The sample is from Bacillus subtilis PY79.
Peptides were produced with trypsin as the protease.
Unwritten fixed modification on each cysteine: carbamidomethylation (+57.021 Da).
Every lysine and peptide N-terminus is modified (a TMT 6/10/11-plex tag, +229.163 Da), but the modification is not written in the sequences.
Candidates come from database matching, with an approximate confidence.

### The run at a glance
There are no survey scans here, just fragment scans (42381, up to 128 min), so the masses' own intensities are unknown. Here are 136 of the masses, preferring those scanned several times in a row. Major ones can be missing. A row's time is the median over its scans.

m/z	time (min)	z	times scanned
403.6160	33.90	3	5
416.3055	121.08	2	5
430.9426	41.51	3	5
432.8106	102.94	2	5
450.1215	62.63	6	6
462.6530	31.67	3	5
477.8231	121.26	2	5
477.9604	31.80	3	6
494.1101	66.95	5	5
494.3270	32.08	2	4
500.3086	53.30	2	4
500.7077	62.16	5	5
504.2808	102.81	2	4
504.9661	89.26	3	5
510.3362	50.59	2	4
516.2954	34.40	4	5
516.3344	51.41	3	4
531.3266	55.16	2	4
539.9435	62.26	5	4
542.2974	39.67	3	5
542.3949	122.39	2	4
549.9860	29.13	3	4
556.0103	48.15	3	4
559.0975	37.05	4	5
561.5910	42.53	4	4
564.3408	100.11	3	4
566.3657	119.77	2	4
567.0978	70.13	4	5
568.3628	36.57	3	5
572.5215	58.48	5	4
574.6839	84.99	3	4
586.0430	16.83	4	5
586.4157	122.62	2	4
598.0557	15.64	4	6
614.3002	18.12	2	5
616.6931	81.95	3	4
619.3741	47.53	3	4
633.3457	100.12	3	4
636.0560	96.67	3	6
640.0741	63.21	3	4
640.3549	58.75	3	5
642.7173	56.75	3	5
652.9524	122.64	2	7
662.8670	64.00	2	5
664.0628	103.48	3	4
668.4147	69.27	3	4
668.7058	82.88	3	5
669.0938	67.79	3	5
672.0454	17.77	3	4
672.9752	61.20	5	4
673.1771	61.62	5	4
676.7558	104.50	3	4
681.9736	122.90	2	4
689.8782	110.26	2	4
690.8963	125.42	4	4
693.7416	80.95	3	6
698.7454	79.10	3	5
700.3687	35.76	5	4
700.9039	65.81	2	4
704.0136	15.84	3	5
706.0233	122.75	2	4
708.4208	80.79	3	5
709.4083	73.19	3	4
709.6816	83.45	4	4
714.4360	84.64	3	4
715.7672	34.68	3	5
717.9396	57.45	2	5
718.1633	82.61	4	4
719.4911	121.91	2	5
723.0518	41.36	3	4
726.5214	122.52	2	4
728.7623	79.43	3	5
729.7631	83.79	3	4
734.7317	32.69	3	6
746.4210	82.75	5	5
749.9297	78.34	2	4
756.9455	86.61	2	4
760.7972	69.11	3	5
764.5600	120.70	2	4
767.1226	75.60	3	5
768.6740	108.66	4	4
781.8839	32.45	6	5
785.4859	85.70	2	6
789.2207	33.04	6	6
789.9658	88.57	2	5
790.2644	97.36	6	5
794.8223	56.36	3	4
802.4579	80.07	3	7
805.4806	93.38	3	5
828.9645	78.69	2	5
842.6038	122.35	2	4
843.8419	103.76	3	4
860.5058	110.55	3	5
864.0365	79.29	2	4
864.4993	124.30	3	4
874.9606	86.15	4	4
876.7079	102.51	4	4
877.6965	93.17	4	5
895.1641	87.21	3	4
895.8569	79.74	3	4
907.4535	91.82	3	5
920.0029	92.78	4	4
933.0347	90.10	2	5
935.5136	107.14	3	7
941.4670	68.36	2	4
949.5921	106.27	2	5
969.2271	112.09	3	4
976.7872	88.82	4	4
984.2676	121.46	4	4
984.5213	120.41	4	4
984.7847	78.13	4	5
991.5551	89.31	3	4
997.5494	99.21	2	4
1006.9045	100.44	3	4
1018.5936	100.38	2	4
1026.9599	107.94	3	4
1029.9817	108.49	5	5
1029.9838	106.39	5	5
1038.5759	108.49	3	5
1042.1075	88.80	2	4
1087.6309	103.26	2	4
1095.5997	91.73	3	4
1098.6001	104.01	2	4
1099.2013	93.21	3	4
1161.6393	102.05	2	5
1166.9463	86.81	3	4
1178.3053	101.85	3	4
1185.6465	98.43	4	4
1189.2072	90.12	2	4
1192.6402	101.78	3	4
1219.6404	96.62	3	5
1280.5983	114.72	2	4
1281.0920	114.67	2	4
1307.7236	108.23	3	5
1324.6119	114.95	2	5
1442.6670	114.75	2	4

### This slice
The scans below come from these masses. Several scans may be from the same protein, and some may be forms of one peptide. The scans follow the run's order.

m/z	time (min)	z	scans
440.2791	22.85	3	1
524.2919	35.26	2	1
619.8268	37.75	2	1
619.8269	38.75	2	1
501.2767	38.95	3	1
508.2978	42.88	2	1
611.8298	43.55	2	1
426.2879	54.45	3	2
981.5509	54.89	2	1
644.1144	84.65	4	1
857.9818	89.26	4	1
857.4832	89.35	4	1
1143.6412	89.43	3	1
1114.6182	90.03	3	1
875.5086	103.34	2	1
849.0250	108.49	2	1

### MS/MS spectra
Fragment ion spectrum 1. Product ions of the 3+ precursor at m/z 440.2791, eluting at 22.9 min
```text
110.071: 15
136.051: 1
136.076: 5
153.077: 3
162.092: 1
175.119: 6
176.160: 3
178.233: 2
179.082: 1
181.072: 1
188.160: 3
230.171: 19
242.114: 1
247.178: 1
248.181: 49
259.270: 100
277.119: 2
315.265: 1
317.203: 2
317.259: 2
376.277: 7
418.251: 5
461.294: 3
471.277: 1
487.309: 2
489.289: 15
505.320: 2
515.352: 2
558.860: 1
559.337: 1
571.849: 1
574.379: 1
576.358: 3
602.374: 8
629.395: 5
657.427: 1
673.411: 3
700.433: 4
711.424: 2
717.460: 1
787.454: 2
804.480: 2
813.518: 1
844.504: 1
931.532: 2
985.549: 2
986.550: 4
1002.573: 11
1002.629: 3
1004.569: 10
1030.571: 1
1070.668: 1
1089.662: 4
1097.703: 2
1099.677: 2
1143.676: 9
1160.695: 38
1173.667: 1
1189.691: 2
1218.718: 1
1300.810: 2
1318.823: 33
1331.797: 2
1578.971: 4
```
Fragment matches:
175.119: y_1+
230.171: intact tag
317.203: b_1+
418.251: b_2+
461.294: a_3+
471.277: b_3-H2O+
489.289: b_3+
515.352: y_2-NH3+
574.379: a_4+
602.374: b_4+
629.395: y_3-NH3+
673.411: b_5+
700.433: y_4-NH3+
717.460: y_4+
787.454: b_6+
813.518: y_5-NH3+
1002.629: y_7+
1318.823: prec+
Sequence: STALANKR
Probability correct: 90%
Next best: n/a

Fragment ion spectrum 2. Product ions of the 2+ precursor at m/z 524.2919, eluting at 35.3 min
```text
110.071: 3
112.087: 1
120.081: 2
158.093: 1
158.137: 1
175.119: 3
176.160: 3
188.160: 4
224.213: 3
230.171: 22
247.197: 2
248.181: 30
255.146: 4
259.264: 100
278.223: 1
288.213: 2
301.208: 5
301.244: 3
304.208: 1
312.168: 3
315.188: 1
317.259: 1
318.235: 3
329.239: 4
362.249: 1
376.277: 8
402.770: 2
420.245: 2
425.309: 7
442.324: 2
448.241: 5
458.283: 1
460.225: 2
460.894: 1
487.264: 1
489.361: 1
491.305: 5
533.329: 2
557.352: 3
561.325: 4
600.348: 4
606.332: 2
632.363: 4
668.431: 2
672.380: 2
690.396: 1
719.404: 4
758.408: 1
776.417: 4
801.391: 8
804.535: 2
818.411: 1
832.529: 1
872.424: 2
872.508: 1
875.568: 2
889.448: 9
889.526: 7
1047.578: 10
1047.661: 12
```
Fragment matches:
112.087: imm R-NH3
158.093: y_1-NH3+
175.119: y_1+
230.171: intact tag
255.146: y_2-NH3+
312.168: y_3-NH3+
420.245: a_1+
448.241: b_1+
487.264: y_5+
533.329: a_2+
561.325: b_2+
600.348: y_6+
632.363: b_3+
758.408: b_5-H2O+
776.417: b_5+
1047.578: prec+
Sequence: W[Dioxidation]LASGPR
Probability correct: 40%
Next best: n/a

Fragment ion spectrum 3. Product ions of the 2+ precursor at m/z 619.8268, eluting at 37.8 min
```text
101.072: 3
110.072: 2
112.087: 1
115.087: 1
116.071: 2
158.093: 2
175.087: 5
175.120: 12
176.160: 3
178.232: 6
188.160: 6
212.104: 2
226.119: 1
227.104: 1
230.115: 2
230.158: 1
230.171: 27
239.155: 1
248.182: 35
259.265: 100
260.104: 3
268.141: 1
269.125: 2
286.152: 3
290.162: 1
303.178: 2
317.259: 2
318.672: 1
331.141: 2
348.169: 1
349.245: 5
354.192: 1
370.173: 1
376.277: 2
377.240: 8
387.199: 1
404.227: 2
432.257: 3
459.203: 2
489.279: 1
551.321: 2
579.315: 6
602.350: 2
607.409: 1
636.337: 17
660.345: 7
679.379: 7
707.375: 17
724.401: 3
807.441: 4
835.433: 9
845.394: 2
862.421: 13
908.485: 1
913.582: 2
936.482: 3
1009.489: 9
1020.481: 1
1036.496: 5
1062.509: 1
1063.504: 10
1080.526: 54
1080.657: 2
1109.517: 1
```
Fragment matches:
101.072: imm Q
112.087: imm R-NH3
158.093: y_1-NH3+
175.120: y_1+
230.171: intact tag
286.152: y_2-NH3+
303.178: y_2+
331.141: internal-W[Oxidation]GA
349.245: a_1+
377.240: b_1+
387.199: y_3-NH3+
404.227: y_3+
459.203: internal-W[Oxidation]GAQ
551.321: a_2+
579.315: b_2+
636.337: b_3+
660.345: y_6+
679.379: a_4+
707.375: b_4+
807.441: a_5+
835.433: b_5+
845.394: y_7-NH3+
862.421: y_7+
908.485: a_6+
936.482: b_6+
Sequence: FW[Oxidation]GAQTQR
Probability correct: 90%
Next best: n/a

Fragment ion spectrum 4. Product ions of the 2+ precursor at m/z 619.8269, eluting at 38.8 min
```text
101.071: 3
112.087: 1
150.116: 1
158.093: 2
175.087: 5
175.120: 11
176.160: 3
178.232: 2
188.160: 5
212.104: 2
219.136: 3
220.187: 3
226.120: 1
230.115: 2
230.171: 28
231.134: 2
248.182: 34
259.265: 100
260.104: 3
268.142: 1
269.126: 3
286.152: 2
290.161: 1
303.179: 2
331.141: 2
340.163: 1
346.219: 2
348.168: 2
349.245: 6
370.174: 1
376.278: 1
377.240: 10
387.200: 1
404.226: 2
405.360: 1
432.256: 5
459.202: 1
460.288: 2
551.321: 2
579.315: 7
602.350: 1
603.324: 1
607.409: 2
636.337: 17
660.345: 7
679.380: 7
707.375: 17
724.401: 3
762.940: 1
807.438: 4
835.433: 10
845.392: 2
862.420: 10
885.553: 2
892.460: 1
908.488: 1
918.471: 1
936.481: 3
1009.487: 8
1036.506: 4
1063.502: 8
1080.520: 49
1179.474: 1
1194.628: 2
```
The same precursor as scan 3. Recurring here: scan 3's b_4+, b_5+, b_6+, y_1+, y_2+, y_3+, y_6+ and y_7+.
Fragment matches:
101.071: imm Q
112.087: imm R-NH3
158.093: y_1-NH3+
175.120: y_1+
230.171: intact tag
286.152: y_2-NH3+
303.179: y_2+
331.141: internal-W[Oxidation]GA
349.245: a_1+
377.240: b_1+
387.200: y_3-NH3+
404.226: y_3+
459.202: internal-W[Oxidation]GAQ
551.321: a_2+
579.315: b_2+
603.324: y_5+
636.337: b_3+
660.345: y_6+
679.380: a_4+
707.375: b_4+
807.438: a_5+
835.433: b_5+
845.392: y_7-NH3+
862.420: y_7+
908.488: a_6+
918.471: b_6-H2O+
936.481: b_6+
Sequence: FW[Oxidation]GAQTQR
Probability correct: 90%
Next best: n/a

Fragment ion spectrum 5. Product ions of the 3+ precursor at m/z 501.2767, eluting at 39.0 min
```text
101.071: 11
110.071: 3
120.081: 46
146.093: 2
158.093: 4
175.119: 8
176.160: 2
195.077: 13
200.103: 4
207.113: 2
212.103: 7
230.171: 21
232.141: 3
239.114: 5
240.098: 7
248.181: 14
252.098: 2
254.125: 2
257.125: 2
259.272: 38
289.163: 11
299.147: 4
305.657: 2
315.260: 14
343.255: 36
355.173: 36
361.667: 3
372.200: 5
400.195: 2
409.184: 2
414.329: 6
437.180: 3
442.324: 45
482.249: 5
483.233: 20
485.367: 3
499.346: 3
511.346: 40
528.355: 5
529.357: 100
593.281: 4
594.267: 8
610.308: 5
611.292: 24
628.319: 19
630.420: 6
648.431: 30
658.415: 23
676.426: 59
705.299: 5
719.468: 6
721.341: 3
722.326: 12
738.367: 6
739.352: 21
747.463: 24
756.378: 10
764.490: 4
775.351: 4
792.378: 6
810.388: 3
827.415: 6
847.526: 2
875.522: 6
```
Fragment matches: none made
Sequence: unassigned

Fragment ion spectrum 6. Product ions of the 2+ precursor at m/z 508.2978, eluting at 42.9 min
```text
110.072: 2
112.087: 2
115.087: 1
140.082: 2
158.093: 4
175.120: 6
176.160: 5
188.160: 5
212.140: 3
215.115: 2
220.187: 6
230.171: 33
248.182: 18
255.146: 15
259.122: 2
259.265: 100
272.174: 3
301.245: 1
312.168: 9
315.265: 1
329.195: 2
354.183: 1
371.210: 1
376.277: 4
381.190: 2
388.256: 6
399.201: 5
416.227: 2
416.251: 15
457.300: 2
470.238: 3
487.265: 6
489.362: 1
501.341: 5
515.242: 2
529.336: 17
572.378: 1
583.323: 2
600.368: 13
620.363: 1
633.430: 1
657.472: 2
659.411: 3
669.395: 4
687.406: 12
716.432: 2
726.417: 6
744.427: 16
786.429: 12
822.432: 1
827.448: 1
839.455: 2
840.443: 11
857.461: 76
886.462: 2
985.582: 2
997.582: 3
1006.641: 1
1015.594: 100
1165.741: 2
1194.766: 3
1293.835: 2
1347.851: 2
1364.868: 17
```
Fragment matches:
112.087: imm R-NH3
158.093: y_1-NH3+
175.120: y_1+
230.171: intact tag
255.146: y_2-NH3+
272.174: y_2+
312.168: y_3-NH3+
329.195: y_3+
388.256: a_1+
399.201: y_4-NH3+
416.227: y_4+
416.251: b_1+
470.238: y_5-NH3+
487.265: y_5+
501.341: a_2+
529.336: b_2+
572.378: a_3+
583.323: y_6-NH3+
600.368: b_3+
659.411: a_4+
669.395: b_4-H2O+
687.406: b_4+
716.432: a_5+
726.417: b_5-H2O+
744.427: b_5+
1015.594: prec+
Sequence: WLASGPR
Probability correct: 99%
Next best: n/a

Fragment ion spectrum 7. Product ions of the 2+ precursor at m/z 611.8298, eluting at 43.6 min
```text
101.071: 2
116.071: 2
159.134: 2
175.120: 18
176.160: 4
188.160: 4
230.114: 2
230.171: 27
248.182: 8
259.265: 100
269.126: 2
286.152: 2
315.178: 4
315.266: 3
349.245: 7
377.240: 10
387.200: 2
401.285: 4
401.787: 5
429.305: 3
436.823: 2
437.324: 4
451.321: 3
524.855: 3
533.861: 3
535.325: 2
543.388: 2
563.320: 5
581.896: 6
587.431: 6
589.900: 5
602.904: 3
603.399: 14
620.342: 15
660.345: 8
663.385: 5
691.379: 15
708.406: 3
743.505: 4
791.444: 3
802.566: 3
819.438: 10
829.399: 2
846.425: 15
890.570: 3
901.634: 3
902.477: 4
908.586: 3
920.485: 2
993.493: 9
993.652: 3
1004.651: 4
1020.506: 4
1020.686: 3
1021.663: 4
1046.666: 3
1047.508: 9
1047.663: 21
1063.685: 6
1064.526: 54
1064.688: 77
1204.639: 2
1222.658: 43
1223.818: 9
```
Against scan 3, the neutral mass is about 15.99 Da lighter. Recurring here: scan 3's b_1+, y_1+ and y_6+. Shifted by that mass: that scan's b_2+ to 563.320, b_3+ to 620.342, b_4+ to 691.379, b_5+ to 819.438, b_6+ to 920.485.
Fragment matches:
101.071: imm Q
175.120: y_1+
230.171: intact tag
286.152: y_2-NH3+
349.245: a_1+
377.240: b_1+
387.200: y_3-NH3+
535.325: a_2+
563.320: b_2+
620.342: b_3+
660.345: y_6+
663.385: a_4+
691.379: b_4+
791.444: a_5+
819.438: b_5+
829.399: y_7-NH3+
846.425: y_7+
902.477: b_6-H2O+
920.485: b_6+
1222.658: prec+
Sequence: FWGAQTQR
Probability correct: 99%
Next best: n/a

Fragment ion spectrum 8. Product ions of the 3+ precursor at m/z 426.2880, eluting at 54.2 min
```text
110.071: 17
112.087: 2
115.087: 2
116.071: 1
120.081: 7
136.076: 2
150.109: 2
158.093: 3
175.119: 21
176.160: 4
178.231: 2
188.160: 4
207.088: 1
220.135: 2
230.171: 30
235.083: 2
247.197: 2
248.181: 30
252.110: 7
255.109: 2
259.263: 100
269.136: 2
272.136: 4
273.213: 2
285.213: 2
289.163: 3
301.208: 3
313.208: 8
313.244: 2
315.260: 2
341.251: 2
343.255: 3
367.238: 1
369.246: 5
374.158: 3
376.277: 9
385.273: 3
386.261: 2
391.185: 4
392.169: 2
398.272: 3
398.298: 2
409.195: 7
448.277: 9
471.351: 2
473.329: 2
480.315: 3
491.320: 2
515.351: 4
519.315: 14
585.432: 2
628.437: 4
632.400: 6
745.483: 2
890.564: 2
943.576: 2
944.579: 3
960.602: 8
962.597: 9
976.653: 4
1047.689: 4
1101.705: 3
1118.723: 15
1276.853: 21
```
Fragment matches:
112.087: imm R-NH3
120.081: imm F
158.093: y_1-NH3+
175.119: y_1+
230.171: intact tag
273.213: a_1+
301.208: b_1+
448.277: b_2+
480.315: y_6-NH3++
491.320: a_3+
515.351: y_2-NH3+
519.315: b_3+
628.437: y_3-NH3+
632.400: b_4+
745.483: b_5+
976.653: y_6+
1276.853: prec+
Sequence: AFAILKR
Probability correct: 99%
Next best: n/a

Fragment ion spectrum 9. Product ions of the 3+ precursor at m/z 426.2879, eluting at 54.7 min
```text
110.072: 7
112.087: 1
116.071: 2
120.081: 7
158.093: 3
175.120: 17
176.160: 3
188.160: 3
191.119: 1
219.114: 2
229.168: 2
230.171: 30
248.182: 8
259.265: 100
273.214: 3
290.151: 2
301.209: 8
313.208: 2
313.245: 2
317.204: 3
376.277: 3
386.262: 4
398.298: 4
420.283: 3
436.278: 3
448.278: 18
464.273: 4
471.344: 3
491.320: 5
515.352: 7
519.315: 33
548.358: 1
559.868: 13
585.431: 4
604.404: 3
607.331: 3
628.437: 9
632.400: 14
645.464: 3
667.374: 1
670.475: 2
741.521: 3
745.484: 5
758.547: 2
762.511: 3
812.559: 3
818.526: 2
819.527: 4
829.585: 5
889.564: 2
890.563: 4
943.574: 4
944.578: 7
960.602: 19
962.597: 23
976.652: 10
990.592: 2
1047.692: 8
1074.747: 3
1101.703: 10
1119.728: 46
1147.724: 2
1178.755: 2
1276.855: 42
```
Same precursor as scan 8. Shared peaks include that scan's b_1+, b_2+, b_3+, b_4+, b_5+, y_1+ and y_6+.
Fragment matches:
112.087: imm R-NH3
120.081: imm F
158.093: y_1-NH3+
175.120: y_1+
230.171: intact tag
273.214: a_1+
301.209: b_1+
420.283: prec-H2O+++
448.278: b_2+
491.320: a_3+
515.352: y_2-NH3+
519.315: b_3+
604.404: a_4+
628.437: y_3-NH3+
632.400: b_4+
645.464: y_3+
741.521: y_4-NH3+
745.484: b_5+
758.547: y_4+
812.559: y_5-NH3+
829.585: y_5+
976.652: y_6+
1276.855: prec+
Sequence: AFAILKR
Probability correct: 99%
Next best: n/a

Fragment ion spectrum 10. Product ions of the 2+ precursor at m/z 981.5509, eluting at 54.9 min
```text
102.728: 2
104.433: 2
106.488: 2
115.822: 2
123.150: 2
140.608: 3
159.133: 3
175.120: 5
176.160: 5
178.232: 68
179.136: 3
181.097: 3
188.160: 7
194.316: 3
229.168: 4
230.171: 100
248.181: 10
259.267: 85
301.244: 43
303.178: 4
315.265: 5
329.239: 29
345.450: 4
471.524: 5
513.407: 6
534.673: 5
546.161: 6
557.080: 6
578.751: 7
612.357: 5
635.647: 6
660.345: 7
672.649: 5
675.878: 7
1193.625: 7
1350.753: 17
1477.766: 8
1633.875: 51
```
Relative to scan 4, the neutral mass is about 723.45 Da heavier. Shared peaks include that scan's y_1+, y_2+ and y_6+.
Fragment matches:
175.120: y_1+
230.171: intact tag
301.244: a_1+
303.178: y_2+
329.239: b_1+
612.357: b_4+
660.345: y_6+
675.878: y_9++
1350.753: y_9+
1633.875: y_12+
Sequence: VPADKFWGAQTQR
Probability correct: 90%
Next best: n/a

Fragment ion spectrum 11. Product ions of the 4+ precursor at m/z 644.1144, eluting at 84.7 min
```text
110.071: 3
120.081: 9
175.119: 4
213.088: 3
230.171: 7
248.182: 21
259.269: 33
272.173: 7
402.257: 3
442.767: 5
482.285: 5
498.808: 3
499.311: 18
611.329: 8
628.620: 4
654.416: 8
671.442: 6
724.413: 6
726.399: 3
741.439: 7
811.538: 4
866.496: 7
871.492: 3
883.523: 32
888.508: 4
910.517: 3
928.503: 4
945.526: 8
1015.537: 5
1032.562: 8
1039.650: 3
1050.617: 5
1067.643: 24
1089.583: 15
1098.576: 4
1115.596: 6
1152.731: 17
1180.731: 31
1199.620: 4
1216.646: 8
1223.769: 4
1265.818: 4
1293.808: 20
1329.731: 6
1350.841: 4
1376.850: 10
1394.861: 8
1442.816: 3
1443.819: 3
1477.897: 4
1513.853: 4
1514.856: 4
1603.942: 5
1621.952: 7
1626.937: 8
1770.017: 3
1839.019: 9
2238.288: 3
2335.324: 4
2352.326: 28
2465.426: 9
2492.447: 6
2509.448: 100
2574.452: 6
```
Fragment matches:
120.081: imm F
175.119: y_1+
213.088: internal-PD
230.171: intact tag
272.173: y_2+
402.257: b_2+
482.285: y_4-NH3+
498.808: b_7++
499.311: y_4+
611.329: y_5-NH3+
654.416: b_4-NH3+
671.442: b_4+
724.413: y_6-NH3+
741.439: y_6+
866.496: b_6-NH3+
883.523: b_6+
888.508: y_7+
928.503: y_8-NH3+
945.526: y_8+
1015.537: y_9-NH3+
1032.562: y_9+
1039.650: a_8+
1050.617: b_8-NH3+
1067.643: b_8+
1115.596: y_10-CH4SO+
1152.731: a_9+
1180.731: b_9+
1216.646: y_11-CH4SO+
1265.818: a_10+
1293.808: b_10+
1329.731: y_12-CH4SO+
1376.850: b_11-H2O+
1394.861: b_11+
1442.816: y_13-CH4SO+
1443.819: y_13-CH4SO+ 13C
1477.897: b_12-CH4SO+
1513.853: y_14-CH4SO+
1514.856: y_14-CH4SO+ 13C
1621.952: b_14-CH4SO+
1626.937: y_15-CH4SO+
1839.019: y_17-CH4SO+
2238.288: b_19-CH4SO+
Sequence: ATLRPDLAILTM[Oxidation]SGFLEARPR
Probability correct: 99%
Next best: n/a

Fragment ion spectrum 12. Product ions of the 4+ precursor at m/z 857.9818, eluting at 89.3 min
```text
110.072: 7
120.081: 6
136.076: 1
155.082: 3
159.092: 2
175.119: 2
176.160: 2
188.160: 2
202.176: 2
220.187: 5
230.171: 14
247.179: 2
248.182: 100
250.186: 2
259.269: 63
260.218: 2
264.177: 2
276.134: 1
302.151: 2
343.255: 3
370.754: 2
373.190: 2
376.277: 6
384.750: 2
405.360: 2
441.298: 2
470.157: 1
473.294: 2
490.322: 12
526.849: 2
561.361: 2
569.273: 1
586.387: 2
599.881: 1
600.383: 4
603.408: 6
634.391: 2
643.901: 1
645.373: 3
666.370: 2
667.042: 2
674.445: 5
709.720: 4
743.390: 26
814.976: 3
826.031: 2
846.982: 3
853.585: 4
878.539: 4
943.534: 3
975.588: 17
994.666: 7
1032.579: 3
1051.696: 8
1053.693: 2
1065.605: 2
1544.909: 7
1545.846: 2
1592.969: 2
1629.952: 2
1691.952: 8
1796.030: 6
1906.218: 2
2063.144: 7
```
Fragment matches:
110.072: imm H
120.081: imm F
230.171: intact tag
276.134: internal-GFA
302.151: internal-PGF
373.190: internal-APGF
376.277: y_1+
384.750: b_5++
441.298: b_6++
473.294: y_2-NH3+
490.322: y_2+
586.387: y_3-NH3+
599.881: b_9++
600.383: b_9++ 13C
603.408: y_3+
634.391: b_10-H2O++
666.370: b_17+++
674.445: y_4+
878.539: y_6+
975.588: y_7+
994.666: b_7+
1051.696: b_8+
1544.909: b_13+
1691.952: b_14+
1796.030: b_16-CH4SO+
Sequence: RPLATILGFSTTGM[Oxidation]PAHELAAAPGFAINK at M+2
Probability correct: 98%
Next best: n/a

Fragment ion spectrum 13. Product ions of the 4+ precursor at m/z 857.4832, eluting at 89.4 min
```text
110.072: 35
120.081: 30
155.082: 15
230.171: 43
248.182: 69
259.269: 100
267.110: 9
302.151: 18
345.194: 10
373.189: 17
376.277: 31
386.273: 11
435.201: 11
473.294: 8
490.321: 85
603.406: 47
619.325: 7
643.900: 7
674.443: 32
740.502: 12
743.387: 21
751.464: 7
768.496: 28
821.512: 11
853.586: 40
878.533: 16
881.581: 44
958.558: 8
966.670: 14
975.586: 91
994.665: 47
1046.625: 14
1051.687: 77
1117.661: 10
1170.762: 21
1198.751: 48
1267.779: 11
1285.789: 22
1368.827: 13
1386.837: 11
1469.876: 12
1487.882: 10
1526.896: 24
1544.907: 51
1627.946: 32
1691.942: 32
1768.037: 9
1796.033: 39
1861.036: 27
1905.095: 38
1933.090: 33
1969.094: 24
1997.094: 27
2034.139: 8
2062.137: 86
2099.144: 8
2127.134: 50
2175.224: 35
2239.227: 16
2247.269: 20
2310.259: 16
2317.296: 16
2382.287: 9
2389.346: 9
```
Fragment matches:
110.072: imm H
120.081: imm F
155.082: internal-PG
230.171: intact tag
267.110: internal-HE
302.151: internal-PGF
373.189: internal-APGF
376.277: y_1+
386.273: b_1+
435.201: internal-PAHE
473.294: y_2-NH3+
490.321: y_2+
603.406: y_3+
619.325: internal-PAHELA
674.443: y_4+
740.502: a_5+
751.464: b_5-NH3+
768.496: b_5+
821.512: y_5+
853.586: a_6+
878.533: y_6+
881.581: b_6+
958.558: y_7-NH3+
966.670: a_7+
975.586: y_7+
994.665: b_7+
1046.625: y_8+
1051.687: b_8+
1117.661: y_9+
1170.762: a_9+
1198.751: b_9+
1267.779: b_10-H2O+
1285.789: b_10+
1368.827: b_11-H2O+
1386.837: b_11+
1469.876: b_12-H2O+
1487.882: b_12+
1526.896: b_13-H2O+
1544.907: b_13+
1627.946: b_14-CH4SO+
1691.942: b_14+
1796.033: b_16-CH4SO+
1933.090: b_17-CH4SO+
1969.094: a_17+
1997.094: b_17+
2062.137: b_18-CH4SO+
2175.224: b_19-CH4SO+
2239.227: b_19+
2310.259: b_20+
2317.296: b_21-CH4SO+
Sequence: RPLATILGFSTTGM[Oxidation]PAHELAAAPGFAINK
Probability correct: 99%
Next best: n/a

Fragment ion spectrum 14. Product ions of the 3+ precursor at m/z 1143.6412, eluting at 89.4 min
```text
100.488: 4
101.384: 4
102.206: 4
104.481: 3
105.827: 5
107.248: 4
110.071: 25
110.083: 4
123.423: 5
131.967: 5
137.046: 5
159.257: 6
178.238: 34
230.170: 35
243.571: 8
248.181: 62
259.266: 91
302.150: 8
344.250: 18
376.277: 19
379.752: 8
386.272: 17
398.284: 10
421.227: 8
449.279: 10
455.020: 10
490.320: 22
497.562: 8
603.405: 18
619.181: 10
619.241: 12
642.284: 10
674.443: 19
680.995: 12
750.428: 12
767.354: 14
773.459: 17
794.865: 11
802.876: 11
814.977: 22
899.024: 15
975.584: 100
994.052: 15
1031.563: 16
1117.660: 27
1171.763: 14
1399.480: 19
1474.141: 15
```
Fragment matches:
110.071: imm H
230.170: intact tag
302.150: internal-PGF
376.277: y_1+
386.272: b_1+
490.320: y_2+
603.405: y_3+
674.443: y_4+
975.584: y_7+
1117.660: y_9+
Sequence: RPLATILGFSTTGM[Oxidation]PAHELAAAPGFAINK at M+2
Probability correct: 80%
Next best: n/a

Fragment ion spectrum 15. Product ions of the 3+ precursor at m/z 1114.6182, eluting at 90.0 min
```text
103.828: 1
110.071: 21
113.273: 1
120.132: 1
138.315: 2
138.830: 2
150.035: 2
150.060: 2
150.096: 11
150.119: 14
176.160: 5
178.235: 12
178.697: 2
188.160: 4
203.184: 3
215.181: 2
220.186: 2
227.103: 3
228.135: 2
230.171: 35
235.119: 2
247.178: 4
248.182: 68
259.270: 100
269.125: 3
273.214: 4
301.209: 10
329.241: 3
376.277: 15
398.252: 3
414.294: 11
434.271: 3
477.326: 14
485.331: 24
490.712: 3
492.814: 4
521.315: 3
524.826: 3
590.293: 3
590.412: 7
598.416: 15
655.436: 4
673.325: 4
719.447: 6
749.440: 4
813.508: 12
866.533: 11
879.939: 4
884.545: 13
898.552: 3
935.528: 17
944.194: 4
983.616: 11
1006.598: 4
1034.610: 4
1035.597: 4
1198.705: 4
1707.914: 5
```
Fragment matches:
110.071: imm H
228.135: internal-IGG
230.171: intact tag
273.214: a_1+
301.209: b_1+
376.277: y_1+
414.294: b_2+
477.326: y_2+
485.331: b_3+
590.412: y_3+
598.416: b_4+
655.436: b_5+
673.325: internal-PEFGEL
719.447: y_4+
813.508: b_7+
866.533: b_8-H2O+
884.545: b_8+
935.528: y_6+
983.616: b_9+
1198.705: b_12+
Sequence: ALAIGGTAVGTGINAHPEFGELVSEEITK at M+2
Probability correct: 90%
Next best: ALAIGGTAVGTGIN[Deamidated]AHPEFGELVSEEITK at M+1 (prob. 5%)
The 1 Da shift has two readings: isotope or deamidation.

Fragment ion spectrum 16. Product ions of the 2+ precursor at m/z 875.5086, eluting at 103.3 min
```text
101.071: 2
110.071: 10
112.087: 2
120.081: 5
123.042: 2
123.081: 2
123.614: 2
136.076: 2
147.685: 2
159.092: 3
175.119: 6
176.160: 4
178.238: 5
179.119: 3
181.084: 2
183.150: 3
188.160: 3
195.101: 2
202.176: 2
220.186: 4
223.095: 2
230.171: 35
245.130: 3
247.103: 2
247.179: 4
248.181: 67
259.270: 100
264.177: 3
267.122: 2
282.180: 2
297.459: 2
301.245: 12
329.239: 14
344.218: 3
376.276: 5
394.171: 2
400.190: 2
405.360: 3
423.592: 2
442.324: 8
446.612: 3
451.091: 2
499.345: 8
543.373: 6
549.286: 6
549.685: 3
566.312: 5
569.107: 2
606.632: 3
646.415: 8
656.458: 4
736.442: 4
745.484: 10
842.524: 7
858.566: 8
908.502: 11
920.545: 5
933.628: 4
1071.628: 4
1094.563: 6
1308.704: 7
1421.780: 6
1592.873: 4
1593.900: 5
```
Fragment matches:
101.071: imm Q
112.087: imm R-NH3
120.081: imm F
175.119: y_1+
230.171: intact tag
301.245: a_1+
329.239: b_1+
442.324: b_2+
543.373: b_3+
549.286: y_4-NH3+
566.312: y_4+
656.458: b_4+
842.524: b_6+
908.502: y_7+
1071.628: b_8+
1094.563: y_9+
1308.704: y_11+
1421.780: y_12+
Sequence: VLTIADQTLPFFR
Probability correct: 99%
Next best: n/a

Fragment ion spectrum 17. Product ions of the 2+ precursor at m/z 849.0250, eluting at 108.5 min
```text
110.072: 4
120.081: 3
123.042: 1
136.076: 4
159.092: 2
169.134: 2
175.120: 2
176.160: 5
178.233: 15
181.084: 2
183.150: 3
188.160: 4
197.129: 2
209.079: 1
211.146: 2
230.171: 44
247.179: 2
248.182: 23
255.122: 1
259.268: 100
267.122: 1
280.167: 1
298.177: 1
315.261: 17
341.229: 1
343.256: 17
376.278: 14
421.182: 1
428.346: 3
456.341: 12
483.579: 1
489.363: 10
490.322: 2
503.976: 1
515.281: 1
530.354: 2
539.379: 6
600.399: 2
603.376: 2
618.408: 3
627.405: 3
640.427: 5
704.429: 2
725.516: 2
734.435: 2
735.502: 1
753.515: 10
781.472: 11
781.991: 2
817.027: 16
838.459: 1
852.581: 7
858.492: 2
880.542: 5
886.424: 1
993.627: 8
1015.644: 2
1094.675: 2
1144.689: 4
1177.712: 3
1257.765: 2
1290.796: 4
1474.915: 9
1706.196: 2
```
Fragment matches:
136.076: imm Y
230.171: intact tag
315.261: a_1+
343.256: b_1+
376.278: y_1+
428.346: a_2+
456.341: b_2+
489.363: y_2+
539.379: b_3-CH4SO+
600.399: y_3-H2O+
603.376: b_3+
618.408: y_3+
640.427: b_4-CH4SO+
704.429: b_4+
753.515: b_5-CH4SO+
781.472: y_4+
817.027: prec-CH4SO++
852.581: b_6-CH4SO+
880.542: y_5+
993.627: y_6+
1015.644: b_7-CH4SO+
1094.675: y_7+
1144.689: b_8-CH4SO+
1177.712: y_8-CH4SO+
1290.796: y_9-CH4SO+
Sequence: ILM[Oxidation]TLVYELK
Probability correct: 90%
Next best: n/a

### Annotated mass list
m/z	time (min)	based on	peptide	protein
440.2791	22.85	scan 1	STALANKR	fumC
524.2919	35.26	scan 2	W[Dioxidation]LASGPR (only a guess)	fumC, if the peptide is right
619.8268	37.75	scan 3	FW[Oxidation]GAQTQR	fumC
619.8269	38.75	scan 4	FW[Oxidation]GAQTQR	fumC
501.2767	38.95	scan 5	no label	-
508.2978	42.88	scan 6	WLASGPR	fumC
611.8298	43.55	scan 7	FWGAQTQR	fumC
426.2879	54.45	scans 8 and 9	AFAILKR	fumC
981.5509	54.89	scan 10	VPADKFWGAQTQR	fumC
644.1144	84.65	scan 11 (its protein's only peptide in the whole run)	ATLRPDLAILTM[Oxidation]SGFLEARPR	ccpN (rests on one peptide)
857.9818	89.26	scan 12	RPLATILGFSTTGM[Oxidation]PAHELAAAPGFAINK at M+2	mmgA
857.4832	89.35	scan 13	RPLATILGFSTTGM[Oxidation]PAHELAAAPGFAINK	mmgA
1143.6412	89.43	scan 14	RPLATILGFSTTGM[Oxidation]PAHELAAAPGFAINK at M+2 (uncertain)	mmgA, if the peptide is right
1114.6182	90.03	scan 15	ALAIGGTAVGTGINAHPEFGELVSEEITK at M+2	fumC
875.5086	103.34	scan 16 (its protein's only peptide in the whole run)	VLTIADQTLPFFR	lytS (rests on one peptide)
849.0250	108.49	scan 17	ILM[Oxidation]TLVYELK	mmgA

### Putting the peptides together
- Scans 1, 3, 4, 6, 7, 8, 9, 10 and 15: 6 peptides of Fumarate hydratase class II (fumC, P07343). These scans cover residues 15-27, 46-60, 222-250 and 295-301 of its 462 residues. Scan 2 may belong here too.
- Scans 12, 13 and 17: 2 peptides of Acetyl-CoA acetyltransferase (mmgA, P45855). These scans cover residues 271-299 and 358-367 of its 393 residues. Scan 14 may belong here too.